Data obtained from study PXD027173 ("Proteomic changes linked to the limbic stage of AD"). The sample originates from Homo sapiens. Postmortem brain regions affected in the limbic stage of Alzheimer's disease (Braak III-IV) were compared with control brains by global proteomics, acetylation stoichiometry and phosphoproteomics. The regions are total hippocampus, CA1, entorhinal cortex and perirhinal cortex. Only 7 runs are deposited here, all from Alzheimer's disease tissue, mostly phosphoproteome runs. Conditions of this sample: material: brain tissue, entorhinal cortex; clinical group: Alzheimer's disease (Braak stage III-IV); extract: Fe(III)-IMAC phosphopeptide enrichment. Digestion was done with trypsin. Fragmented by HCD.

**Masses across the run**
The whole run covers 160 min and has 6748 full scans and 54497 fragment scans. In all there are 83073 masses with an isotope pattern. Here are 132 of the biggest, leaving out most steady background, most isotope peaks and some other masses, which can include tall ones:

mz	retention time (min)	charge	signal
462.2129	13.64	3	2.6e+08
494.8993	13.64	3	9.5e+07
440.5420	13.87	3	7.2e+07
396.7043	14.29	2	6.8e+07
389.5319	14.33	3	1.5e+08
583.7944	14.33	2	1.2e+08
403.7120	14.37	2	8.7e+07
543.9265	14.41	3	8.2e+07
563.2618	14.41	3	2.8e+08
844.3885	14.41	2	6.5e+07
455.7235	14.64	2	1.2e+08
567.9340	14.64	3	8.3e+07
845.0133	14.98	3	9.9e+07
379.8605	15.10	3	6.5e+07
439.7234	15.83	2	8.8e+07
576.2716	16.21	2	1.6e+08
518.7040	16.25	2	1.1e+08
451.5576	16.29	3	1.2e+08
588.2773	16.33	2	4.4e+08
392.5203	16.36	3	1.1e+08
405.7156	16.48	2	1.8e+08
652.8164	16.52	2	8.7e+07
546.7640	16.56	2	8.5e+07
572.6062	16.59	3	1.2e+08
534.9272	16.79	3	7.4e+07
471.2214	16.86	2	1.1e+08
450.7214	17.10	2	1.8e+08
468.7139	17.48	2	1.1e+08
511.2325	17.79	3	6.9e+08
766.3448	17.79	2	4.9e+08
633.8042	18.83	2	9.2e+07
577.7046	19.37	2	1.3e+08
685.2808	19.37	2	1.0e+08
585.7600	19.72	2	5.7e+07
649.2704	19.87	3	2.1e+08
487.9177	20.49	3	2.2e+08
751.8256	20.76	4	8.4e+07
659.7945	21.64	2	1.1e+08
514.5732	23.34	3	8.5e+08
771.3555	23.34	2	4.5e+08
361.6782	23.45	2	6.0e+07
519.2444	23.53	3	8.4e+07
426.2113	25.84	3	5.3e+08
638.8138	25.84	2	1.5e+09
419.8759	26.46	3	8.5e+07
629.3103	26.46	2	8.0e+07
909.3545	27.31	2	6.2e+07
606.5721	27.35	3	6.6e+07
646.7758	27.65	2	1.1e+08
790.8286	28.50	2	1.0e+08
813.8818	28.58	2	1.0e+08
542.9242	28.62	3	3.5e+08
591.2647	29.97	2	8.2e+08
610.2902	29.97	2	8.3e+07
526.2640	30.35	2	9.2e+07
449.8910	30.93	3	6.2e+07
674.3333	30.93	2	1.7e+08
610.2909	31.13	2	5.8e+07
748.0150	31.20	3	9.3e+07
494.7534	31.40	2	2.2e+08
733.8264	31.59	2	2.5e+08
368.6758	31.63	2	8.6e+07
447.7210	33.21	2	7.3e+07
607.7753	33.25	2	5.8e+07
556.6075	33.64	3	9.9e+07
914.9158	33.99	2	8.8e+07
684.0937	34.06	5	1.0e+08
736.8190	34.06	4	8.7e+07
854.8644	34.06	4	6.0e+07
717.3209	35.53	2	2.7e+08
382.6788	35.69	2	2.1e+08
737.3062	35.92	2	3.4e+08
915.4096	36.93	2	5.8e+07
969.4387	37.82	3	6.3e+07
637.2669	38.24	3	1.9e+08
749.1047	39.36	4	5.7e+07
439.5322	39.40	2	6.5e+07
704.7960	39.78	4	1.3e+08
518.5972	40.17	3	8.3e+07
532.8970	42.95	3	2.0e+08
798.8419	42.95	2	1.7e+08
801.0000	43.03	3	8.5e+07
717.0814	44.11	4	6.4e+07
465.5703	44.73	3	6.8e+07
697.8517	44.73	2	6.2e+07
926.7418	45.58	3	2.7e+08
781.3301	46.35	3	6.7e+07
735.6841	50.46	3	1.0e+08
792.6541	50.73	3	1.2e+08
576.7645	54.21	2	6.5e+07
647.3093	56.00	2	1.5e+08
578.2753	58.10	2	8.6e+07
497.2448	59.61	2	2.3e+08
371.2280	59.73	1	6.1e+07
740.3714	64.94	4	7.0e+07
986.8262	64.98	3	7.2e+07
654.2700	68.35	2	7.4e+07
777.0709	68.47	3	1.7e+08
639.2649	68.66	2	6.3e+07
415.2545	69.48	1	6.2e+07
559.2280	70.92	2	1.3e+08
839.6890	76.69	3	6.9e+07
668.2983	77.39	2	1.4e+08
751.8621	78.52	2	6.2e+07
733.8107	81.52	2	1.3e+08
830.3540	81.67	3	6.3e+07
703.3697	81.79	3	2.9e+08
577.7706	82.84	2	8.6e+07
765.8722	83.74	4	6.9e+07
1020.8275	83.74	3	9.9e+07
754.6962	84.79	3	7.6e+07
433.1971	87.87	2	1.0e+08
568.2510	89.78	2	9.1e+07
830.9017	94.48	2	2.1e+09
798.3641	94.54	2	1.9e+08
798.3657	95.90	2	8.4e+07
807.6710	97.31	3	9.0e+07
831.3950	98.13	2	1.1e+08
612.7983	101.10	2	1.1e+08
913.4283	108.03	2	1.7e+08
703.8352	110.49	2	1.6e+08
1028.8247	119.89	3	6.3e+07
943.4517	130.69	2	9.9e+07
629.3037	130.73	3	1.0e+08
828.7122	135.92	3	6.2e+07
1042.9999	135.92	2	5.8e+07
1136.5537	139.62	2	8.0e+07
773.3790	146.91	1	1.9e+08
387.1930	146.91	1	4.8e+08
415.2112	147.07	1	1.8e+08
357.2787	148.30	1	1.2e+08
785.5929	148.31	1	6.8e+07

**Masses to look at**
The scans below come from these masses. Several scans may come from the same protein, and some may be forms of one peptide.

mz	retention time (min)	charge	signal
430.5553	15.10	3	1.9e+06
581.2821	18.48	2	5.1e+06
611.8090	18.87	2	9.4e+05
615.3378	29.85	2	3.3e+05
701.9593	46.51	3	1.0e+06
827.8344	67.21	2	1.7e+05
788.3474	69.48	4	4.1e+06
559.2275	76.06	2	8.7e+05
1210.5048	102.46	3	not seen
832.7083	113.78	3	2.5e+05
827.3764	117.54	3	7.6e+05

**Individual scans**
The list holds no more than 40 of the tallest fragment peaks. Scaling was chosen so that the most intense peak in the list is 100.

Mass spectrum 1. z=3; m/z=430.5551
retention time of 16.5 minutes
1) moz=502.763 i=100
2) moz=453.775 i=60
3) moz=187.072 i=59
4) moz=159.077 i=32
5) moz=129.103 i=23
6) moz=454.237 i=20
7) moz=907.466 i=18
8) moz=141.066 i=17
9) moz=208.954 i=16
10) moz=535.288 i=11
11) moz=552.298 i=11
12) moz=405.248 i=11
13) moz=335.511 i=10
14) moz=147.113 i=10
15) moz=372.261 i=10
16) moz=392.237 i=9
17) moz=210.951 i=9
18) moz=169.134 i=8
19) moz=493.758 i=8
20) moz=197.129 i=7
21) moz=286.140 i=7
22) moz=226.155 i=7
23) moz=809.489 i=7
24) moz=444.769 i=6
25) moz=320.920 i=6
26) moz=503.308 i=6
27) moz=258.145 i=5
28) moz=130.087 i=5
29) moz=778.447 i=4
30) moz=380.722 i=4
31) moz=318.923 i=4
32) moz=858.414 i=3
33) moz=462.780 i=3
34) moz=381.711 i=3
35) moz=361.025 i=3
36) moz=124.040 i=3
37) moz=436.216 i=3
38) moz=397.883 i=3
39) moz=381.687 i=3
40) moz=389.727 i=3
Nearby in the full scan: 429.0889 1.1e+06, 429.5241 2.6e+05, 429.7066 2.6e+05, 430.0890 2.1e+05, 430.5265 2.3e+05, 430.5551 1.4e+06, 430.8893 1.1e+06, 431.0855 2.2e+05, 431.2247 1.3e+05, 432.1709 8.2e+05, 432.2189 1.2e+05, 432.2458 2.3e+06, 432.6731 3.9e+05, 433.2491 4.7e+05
Best match: GEVPPKET(+79.97)PKK 0.99
Protein: MARCKS-related protein (MARCKSL1, P49006)
Identified fragments:
- y1-H2O, 129.103
- y1-NH3, 130.087
- y1, 147.113
- a2, 159.077
- int. VP-CO, 169.134
- b2, 187.072
- int. VP, 197.129
- int. PK, 226.155
- a3, 258.145
- b3, 286.140
- y8+++, 335.511
- y3, 372.261
- y7-H3PO4++, 405.248
- y8-H3PO4++, 453.775
- y7++, 454.237
- y8-H2O++, 493.758
- y8++, 502.763
- y9-H3PO4++, 503.308
- y9++, 552.298
- y7-H3PO4, 809.489
- y7, 907.466

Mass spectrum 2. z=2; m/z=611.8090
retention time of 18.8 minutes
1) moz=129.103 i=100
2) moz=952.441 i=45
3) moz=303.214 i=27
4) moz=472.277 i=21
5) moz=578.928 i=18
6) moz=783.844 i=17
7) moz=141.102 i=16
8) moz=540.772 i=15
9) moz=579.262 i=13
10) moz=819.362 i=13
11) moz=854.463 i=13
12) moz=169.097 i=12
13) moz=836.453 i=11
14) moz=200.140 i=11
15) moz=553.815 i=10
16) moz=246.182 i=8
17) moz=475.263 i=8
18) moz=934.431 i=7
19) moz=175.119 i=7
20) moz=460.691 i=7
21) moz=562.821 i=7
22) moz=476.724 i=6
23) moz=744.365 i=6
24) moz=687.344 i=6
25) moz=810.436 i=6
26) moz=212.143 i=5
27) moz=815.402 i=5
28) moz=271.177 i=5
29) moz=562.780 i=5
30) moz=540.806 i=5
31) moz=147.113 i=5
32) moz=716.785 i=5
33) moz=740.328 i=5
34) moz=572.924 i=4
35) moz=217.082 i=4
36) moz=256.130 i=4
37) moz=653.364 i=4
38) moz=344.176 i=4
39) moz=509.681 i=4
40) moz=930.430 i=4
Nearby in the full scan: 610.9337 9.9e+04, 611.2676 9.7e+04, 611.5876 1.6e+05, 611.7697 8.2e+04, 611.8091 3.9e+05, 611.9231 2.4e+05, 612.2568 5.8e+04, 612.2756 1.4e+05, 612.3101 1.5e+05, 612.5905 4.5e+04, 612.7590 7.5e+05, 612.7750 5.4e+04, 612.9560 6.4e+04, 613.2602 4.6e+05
Best match: AAKPTTT(+79.97)PEVK 0.70; else AAKPTT(+79.97)TPEVK 0.20; else AAKPT(+79.97)TTPEVK 0.10
Protein: Microtubule-associated protein 1B (MAP1B, P46821)
Identified fragments for the leading candidate:
- y1-H2O, 129.103
- y1, 147.113
- y2, 246.182
- b3, 271.177
- y4, 472.277
- y8++, 476.724
- y9++, 540.772
- parent-H3PO4++, 562.821
- b7-H3PO4, 653.364
- y8-H3PO4, 854.463
- y8-H2O, 934.431
- y8, 952.441

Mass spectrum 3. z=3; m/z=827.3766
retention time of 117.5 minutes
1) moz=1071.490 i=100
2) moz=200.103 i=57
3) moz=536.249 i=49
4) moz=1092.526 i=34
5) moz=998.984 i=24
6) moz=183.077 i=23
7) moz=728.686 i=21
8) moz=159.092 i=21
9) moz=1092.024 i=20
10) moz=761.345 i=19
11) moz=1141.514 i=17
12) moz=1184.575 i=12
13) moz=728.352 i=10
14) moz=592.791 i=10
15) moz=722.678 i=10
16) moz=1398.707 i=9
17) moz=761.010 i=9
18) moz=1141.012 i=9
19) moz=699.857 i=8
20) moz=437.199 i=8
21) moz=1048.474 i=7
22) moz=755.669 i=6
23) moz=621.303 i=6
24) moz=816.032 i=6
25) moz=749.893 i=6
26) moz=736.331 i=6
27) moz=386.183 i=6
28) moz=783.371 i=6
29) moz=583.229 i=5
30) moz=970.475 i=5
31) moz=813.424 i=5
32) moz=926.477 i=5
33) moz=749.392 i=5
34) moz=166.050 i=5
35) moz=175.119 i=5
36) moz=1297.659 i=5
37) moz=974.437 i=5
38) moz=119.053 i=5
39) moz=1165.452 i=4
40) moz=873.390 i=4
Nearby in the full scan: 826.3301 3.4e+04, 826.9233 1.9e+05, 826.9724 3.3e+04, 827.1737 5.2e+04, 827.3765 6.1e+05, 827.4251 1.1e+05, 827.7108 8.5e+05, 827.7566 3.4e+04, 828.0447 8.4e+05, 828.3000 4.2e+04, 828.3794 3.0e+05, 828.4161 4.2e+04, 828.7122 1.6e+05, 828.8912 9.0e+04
Best match: AQWGS(+79.97)NMQVTLIPTHDSEVMR 0.99
Protein: Microtubule-associated protein 1B (MAP1B, P46821)
Identified fragments:
- immonium W, 159.092
- y1, 175.119
- b2-NH3, 183.077
- b2, 200.103
- b3, 386.183
- y7++, 437.199
- y9++, 536.249
- y10++, 592.791
- y5, 621.303
- y12++, 699.857
- y6, 736.331
- y13++, 749.392
- y13++ isotope, 749.893
- y19+++, 761.010
- y19+++ isotope, 761.345
- y14++, 813.424
- y7, 873.390
- y17-H3PO4++, 970.475
- y8, 974.437
- y18-H3PO4++, 998.984
- y9, 1071.490
- y19-H3PO4++, 1092.024
- y19-H3PO4++ isotope, 1092.526
- y19++, 1141.012
- y19++ isotope, 1141.514
- b10-H2O, 1165.452
- y10, 1184.575
- y11, 1297.659
- y12, 1398.707

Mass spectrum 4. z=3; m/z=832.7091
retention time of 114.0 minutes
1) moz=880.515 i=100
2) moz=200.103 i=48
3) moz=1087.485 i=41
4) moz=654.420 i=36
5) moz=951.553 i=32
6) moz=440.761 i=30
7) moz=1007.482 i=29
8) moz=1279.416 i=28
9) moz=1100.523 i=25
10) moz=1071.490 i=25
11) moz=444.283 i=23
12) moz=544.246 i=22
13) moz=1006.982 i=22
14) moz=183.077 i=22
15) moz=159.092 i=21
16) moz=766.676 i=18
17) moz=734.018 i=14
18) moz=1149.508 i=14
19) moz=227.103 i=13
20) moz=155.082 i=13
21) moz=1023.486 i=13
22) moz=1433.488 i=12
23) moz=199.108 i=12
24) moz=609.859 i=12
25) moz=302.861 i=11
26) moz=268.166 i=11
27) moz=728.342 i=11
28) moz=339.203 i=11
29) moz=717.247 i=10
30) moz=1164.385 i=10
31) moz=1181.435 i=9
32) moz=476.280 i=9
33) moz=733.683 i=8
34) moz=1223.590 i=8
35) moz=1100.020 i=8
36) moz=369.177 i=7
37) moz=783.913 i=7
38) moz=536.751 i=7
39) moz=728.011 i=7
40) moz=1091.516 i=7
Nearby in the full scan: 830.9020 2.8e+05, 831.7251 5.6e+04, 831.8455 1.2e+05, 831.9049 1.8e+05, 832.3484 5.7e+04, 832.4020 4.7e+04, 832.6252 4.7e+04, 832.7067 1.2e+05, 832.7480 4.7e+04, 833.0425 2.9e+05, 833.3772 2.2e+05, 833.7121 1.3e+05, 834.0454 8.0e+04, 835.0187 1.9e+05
Best match: AQWGSNMQVT(+79.97)LIPTHDSEVM(+15.99)R 0.35; else AQWGS(+79.97)NMQVTLIPTHDSEVM(+15.99)R 0.20
Protein: Microtubule-associated protein 1B (MAP1B, P46821), if the peptide is right
Identified fragments for the leading candidate:
- immonium W, 159.092
- b2-NH3, 183.077
- b2, 200.103
- y9++, 544.246
- y18-H3PO4++, 1006.982
- y18-H3PO4++ isotope, 1007.482
- y9-CH4SO, 1023.486
- y9, 1087.485
- y19-H3PO4++, 1100.020

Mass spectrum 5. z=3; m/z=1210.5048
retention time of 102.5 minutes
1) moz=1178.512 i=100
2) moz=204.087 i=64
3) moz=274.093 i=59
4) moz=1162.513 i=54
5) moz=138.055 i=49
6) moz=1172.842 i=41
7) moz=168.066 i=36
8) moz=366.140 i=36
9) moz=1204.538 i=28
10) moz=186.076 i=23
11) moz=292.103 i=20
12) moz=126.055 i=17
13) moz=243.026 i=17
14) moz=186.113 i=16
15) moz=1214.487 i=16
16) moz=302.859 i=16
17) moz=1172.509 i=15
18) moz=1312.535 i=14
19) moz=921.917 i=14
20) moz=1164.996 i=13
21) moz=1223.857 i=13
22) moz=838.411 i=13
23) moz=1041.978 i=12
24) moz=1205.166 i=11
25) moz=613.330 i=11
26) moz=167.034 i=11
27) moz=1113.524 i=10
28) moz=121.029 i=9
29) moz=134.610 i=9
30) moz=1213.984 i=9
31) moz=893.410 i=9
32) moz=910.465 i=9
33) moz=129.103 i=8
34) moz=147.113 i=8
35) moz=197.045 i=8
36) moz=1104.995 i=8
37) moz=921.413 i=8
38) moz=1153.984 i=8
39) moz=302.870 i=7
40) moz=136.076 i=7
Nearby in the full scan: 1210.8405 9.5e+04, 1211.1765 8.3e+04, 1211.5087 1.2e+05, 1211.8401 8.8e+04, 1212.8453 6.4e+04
Best match: RLLDDIS(+79.97)NGYDDSEDGGHTLGDPSYSYETTEK 0.35; else RLLDDISNGYDDS(+79.97)EDGGHTLGDPSYSYETTEK 0.10; else RLLDDISNGY(+79.97)DDSEDGGHTLGDPSYSYETTEK 0.10
Protein: Microtubule-associated protein 1B (MAP1B, P46821), if the peptide is right
Identified fragments for the leading candidate:
- y1-H2O, 129.103
- immonium Y, 136.076
- y1, 147.113
- b5, 613.330
- b7, 893.410
- y17++, 921.413
- y17++ isotope, 921.917
- y10, 1204.538

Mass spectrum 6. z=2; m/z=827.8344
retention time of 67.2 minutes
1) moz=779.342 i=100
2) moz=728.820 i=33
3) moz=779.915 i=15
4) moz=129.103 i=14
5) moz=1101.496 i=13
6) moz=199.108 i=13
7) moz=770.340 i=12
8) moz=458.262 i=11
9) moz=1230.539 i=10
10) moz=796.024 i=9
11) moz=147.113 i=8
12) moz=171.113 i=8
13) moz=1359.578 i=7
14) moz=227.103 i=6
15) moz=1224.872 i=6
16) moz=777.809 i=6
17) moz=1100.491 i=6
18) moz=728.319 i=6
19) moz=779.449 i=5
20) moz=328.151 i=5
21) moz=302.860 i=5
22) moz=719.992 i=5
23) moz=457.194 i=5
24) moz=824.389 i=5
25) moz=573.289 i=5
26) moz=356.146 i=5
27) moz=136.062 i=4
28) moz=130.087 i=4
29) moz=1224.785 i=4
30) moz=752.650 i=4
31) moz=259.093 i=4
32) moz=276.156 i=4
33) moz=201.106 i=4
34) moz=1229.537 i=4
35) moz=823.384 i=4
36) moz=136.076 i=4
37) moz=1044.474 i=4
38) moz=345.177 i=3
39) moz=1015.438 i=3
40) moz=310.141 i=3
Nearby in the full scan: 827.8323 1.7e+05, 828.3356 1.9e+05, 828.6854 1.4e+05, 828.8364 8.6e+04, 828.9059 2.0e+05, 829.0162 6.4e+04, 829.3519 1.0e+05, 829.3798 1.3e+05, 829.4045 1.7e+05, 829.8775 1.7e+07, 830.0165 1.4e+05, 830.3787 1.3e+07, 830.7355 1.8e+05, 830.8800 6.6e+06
Best match: TPEEGGYSYDIS(+79.97)EK 0.98
Protein: Microtubule-associated protein 1B (MAP1B, P46821)
Identified fragments:
- y1-H2O, 129.103
- y1-NH3, 130.087
- immonium Y, 136.076
- y1, 147.113
- a2, 171.113
- b2, 199.108
- y2, 276.156
- b3-H2O, 310.141
- b3, 328.151
- y3-H3PO4, 345.177
- int. PEE, 356.146
- b4, 457.194
- y4-H3PO4, 458.262
- y5-H3PO4, 573.289
- y13-H3PO4++, 728.319
- y7-H3PO4, 823.384
- y10-H3PO4, 1100.491
- y11-H3PO4, 1229.537

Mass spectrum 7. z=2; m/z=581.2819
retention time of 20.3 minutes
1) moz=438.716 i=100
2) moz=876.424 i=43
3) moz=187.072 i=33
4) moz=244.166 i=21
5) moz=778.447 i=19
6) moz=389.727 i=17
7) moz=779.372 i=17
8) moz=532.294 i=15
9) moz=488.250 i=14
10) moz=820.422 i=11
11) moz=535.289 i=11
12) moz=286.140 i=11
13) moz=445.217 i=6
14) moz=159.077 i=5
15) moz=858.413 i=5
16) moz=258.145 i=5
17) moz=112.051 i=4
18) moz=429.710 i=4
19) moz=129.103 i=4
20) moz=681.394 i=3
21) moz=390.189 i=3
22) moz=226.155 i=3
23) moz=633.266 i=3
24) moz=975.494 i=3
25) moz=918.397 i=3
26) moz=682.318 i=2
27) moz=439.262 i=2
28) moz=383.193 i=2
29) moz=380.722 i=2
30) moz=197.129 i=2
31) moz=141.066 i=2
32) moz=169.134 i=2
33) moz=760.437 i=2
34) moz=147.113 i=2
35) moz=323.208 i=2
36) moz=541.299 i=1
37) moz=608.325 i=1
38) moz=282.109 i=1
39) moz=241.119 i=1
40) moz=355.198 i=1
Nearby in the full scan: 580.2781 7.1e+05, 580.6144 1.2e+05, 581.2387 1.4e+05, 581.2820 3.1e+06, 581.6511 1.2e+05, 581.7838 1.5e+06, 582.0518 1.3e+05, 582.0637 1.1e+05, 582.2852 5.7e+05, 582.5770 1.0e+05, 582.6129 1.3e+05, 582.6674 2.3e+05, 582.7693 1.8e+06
Compared with scan 1, this peptide measures about 128.09 Da lighter. Recurring here: scan 1's b2, b3 and y1. Shifted by that mass, divided by the ion's charge: that scan's y3 to 244.166 (y2 here), y7 to 779.372 (y6 here), y7++ to 390.189 (y6++ here), y8++ to 438.716 (y7++ here), y9++ to 488.250 (y8++ here).
Best match: GEVPPKET(+79.97)PK 0.99
Protein: MARCKS-related protein (MARCKSL1, P49006)
Identified fragments:
- y1-H2O, 129.103
- y1, 147.113
- a2, 159.077
- int. VP-CO, 169.134
- b2, 187.072
- int. VP, 197.129
- y2-H2O, 226.155
- y2, 244.166
- a3, 258.145
- b3, 286.140
- int. PPK, 323.208
- a4, 355.198
- b4, 383.193
- y7-H3PO4++, 389.727
- y6++, 390.189
- y7-H2O++, 429.710
- y7++, 438.716
- y8-H3PO4++, 439.262
- y8++, 488.250
- parent-H3PO4++, 532.294
- int. PPKET(+79.97), 633.266
- y6-H3PO4, 681.394
- y5, 682.318
- y7-H3PO4, 778.447
- y6, 779.372
- b8-H3PO4, 820.422
- y7-H2O, 858.413
- y7, 876.424
- b8, 918.397
- y8, 975.494

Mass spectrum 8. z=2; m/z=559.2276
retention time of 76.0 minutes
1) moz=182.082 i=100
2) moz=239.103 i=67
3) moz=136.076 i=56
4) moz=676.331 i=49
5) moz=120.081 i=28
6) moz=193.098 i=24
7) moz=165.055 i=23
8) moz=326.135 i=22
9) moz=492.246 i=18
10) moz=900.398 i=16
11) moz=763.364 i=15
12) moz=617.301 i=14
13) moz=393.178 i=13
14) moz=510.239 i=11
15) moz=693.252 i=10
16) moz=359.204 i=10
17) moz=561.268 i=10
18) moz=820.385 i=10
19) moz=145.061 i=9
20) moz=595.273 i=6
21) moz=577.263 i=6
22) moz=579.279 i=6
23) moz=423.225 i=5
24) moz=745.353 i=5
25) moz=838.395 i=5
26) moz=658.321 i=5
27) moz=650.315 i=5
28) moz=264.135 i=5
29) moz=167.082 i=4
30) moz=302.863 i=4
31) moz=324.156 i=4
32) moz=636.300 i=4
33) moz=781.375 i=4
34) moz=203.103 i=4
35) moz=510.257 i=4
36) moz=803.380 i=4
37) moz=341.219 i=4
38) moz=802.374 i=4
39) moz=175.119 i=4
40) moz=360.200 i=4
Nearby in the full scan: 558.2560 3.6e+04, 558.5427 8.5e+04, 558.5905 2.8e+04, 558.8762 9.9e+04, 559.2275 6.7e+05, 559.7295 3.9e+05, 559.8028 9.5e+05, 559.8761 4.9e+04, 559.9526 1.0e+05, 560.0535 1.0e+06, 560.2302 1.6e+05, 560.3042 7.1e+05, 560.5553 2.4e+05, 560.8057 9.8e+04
Best match: TTS(+79.97)PPEVSGY 0.98
Protein: Microtubule-associated protein 1B (MAP1B, P46821)
Identified fragments:
- immonium Y, 136.076
- int. SG, 145.061
- y1, 182.082
- b2, 203.103
- y2, 239.103
- int. PPE, 324.156
- y3, 326.135
- int. PPEV, 423.225
- parent-H3PO4++, 510.239
- int. PPEVS, 510.257
- b6-H3PO4, 595.273
- b6, 693.252
- b8-H3PO4, 781.375
- b9-H3PO4, 838.395

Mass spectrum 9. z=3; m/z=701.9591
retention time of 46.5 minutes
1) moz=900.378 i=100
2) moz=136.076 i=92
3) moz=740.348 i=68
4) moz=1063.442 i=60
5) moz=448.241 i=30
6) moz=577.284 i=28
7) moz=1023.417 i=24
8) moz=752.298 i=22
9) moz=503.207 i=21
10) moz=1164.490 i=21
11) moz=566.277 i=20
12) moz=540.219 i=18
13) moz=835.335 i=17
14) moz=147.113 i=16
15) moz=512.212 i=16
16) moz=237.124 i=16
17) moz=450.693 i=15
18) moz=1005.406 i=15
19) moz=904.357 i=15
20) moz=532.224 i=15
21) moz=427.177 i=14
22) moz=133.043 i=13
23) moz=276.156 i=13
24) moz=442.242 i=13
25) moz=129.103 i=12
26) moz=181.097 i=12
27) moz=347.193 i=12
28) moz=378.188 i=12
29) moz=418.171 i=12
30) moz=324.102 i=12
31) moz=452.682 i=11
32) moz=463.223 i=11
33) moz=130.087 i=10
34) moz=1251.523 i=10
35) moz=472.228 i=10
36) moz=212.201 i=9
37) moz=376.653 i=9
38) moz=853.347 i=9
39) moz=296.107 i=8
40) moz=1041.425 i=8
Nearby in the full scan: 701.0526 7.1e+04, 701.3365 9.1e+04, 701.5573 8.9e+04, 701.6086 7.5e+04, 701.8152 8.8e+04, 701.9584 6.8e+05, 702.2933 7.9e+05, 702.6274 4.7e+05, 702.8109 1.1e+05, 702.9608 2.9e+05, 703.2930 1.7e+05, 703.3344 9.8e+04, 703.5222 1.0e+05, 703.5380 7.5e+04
Best match: TTRT(+79.97)PDTSTYC(+57.02)YETAEK 0.60; else TT(+79.97)RTPDTSTYC(+57.02)YETAEK 0.30; else T(+79.97)TRTPDTSTYC(+57.02)YETAEK 0.05
Protein: Microtubule-associated protein 1B (MAP1B, P46821)
Identified fragments for the leading candidate:
- y1-H2O, 129.103
- y1-NH3, 130.087
- immonium C(cam), 133.043
- immonium Y, 136.076
- y1, 147.113
- y2, 276.156
- int. YC(+57.02)-CO, 296.107
- int. YC(+57.02), 324.102
- y3, 347.193
- b6++, 376.653
- b7-H3PO4++, 378.188
- b7-H2O++, 418.171
- b7++, 427.177
- b4-H3PO4, 442.242
- y4, 448.241
- y7++, 450.693
- b9-H3PO4++, 472.228
- b9-H2O++, 512.212
- y8++, 532.224
- b4, 540.219
- y5, 577.284
- y6, 740.348
- b6, 752.298
- b7-H2O, 835.335
- b7, 853.347
- y7, 900.378
- b9-H2O, 1023.417
- b9, 1041.425
- y8, 1063.442
- y9, 1164.490
- y10, 1251.523

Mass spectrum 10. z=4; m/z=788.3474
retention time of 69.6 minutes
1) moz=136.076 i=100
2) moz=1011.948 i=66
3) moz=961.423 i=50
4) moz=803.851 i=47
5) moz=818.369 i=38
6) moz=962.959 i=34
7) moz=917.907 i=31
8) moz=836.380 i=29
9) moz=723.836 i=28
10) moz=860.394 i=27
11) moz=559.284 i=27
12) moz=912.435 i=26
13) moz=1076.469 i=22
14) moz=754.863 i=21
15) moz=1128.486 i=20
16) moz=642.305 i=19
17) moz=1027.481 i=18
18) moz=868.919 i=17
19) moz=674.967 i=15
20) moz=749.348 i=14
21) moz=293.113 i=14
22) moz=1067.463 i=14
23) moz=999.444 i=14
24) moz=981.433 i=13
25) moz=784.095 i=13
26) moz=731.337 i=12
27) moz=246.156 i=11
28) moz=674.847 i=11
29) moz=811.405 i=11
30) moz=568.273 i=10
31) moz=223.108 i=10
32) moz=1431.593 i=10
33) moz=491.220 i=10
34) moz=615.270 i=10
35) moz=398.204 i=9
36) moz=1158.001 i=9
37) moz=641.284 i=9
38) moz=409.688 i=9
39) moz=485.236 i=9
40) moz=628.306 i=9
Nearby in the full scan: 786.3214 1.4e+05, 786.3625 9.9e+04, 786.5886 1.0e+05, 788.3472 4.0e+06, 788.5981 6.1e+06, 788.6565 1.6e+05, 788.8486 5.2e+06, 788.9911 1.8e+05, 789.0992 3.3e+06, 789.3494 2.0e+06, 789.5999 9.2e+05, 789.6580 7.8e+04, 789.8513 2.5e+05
Best match: PTQASTYSYETSDLC(+57.02)YTAEKKS(+79.97)PSEAR 0.60; else TPQASTYSYETSDLC(+57.02)YTAEKKS(+79.97)PSEAR 0.10
Identified fragments for the leading candidate:
- immonium Y, 136.076
- y4-NH3++, 223.108
- y2, 246.156
- int. YE, 293.113
- b4, 398.204
- b5, 485.236
- y5, 559.284
- b6-H2O, 568.273
- y6-H3PO4, 628.306
- y16+++, 641.284
- y11++, 642.305
- y12-H3PO4++, 674.847
- y17+++, 674.967
- y12++, 723.836
- b7-H2O, 731.337
- b7, 749.348
- y13-H3PO4++, 754.863
- parent-NH3++++, 784.095
- y13++, 803.851
- y14-H3PO4++, 811.405
- b8-H2O, 818.369
- b8, 836.380
- y14++, 860.394
- y15-H3PO4++, 868.919
- y16-H3PO4++, 912.435
- y15++, 917.907
- y16++, 961.423
- y17-H3PO4++, 962.959
- b9-H2O, 981.433
- b9, 999.444
- y17++, 1011.948
- y18-H3PO4++, 1027.481
- y18-H2O++, 1067.463
- y18++, 1076.469
- b10, 1128.486
- y19++, 1158.001
- b13, 1431.593

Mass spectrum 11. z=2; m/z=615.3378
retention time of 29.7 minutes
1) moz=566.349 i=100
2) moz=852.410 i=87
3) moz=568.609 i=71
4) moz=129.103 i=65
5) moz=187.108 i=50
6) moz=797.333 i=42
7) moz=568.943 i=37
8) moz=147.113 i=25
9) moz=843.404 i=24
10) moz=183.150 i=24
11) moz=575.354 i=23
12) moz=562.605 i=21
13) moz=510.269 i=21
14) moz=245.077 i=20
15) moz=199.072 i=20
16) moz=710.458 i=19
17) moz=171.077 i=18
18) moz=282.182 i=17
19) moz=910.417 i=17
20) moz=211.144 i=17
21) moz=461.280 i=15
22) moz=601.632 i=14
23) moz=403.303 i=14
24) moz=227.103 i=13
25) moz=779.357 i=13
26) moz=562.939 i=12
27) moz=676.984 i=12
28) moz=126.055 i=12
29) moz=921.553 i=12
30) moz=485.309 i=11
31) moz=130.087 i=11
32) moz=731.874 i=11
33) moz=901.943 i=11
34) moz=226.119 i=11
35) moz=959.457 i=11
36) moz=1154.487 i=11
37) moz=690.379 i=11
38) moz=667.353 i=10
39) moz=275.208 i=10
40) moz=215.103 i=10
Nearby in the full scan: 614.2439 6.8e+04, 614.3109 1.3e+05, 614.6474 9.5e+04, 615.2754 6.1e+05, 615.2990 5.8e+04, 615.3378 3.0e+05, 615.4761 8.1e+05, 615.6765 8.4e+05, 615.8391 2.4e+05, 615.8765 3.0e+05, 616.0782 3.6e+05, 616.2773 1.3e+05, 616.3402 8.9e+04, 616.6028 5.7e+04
Best match: PLAAS(+79.97)PKPAGLK 0.85
Protein: Microtubule-associated protein 1B (MAP1B, P46821)
Identified fragments:
- y1-H2O, 129.103
- y1-NH3, 130.087
- y1, 147.113
- a2, 183.150
- b2, 211.144
- int. PAG, 226.119
- b3, 282.182
- y10-H3PO4++, 461.280
- y5, 485.309
- y10++, 510.269
- parent-H3PO4++, 566.349
- y7, 710.458
- y10-H3PO4, 921.553

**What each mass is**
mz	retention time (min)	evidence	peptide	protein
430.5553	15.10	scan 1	GEVPPKET(+79.97)PKK	MARCKSL1
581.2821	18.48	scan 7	GEVPPKET(+79.97)PK	MARCKSL1
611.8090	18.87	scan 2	AAKPTTT(+79.97)PEVK (site uncertain)	MAP1B
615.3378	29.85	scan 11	PLAAS(+79.97)PKPAGLK	MAP1B
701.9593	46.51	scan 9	TTRT(+79.97)PDTSTYC(+57.02)YETAEK (site uncertain)	MAP1B
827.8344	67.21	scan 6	TPEEGGYSYDIS(+79.97)EK	MAP1B
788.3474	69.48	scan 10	PTQASTYSYETSDLC(+57.02)YTAEKKS(+79.97)PSEAR (uncertain)	-
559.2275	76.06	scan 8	TTS(+79.97)PPEVSGY	MAP1B
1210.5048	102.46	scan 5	RLLDDIS(+79.97)NGYDDSEDGGHTLGDPSYSYETTEK (only a guess)	MAP1B, if the peptide is right
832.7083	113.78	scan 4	AQWGSNMQVT(+79.97)LIPTHDSEVM(+15.99)R (only a guess)	MAP1B, if the peptide is right
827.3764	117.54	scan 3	AQWGS(+79.97)NMQVTLIPTHDSEVMR	MAP1B

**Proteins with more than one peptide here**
- Scans 1 and 7: 2 peptides of MARCKS-related protein (MARCKSL1, P49006). These scans cover residues 78-88 of its 195 residues.
- Scans 2, 3, 6, 8, 9 and 11: 6 peptides of Microtubule-associated protein 1B (MAP1B, P46821). These scans cover residues 1949-1972, 2031-2047, 2267-2278, 2299-2309 and 2410-2430 of its 2468 residues. Scans 4 and 5 may belong here too.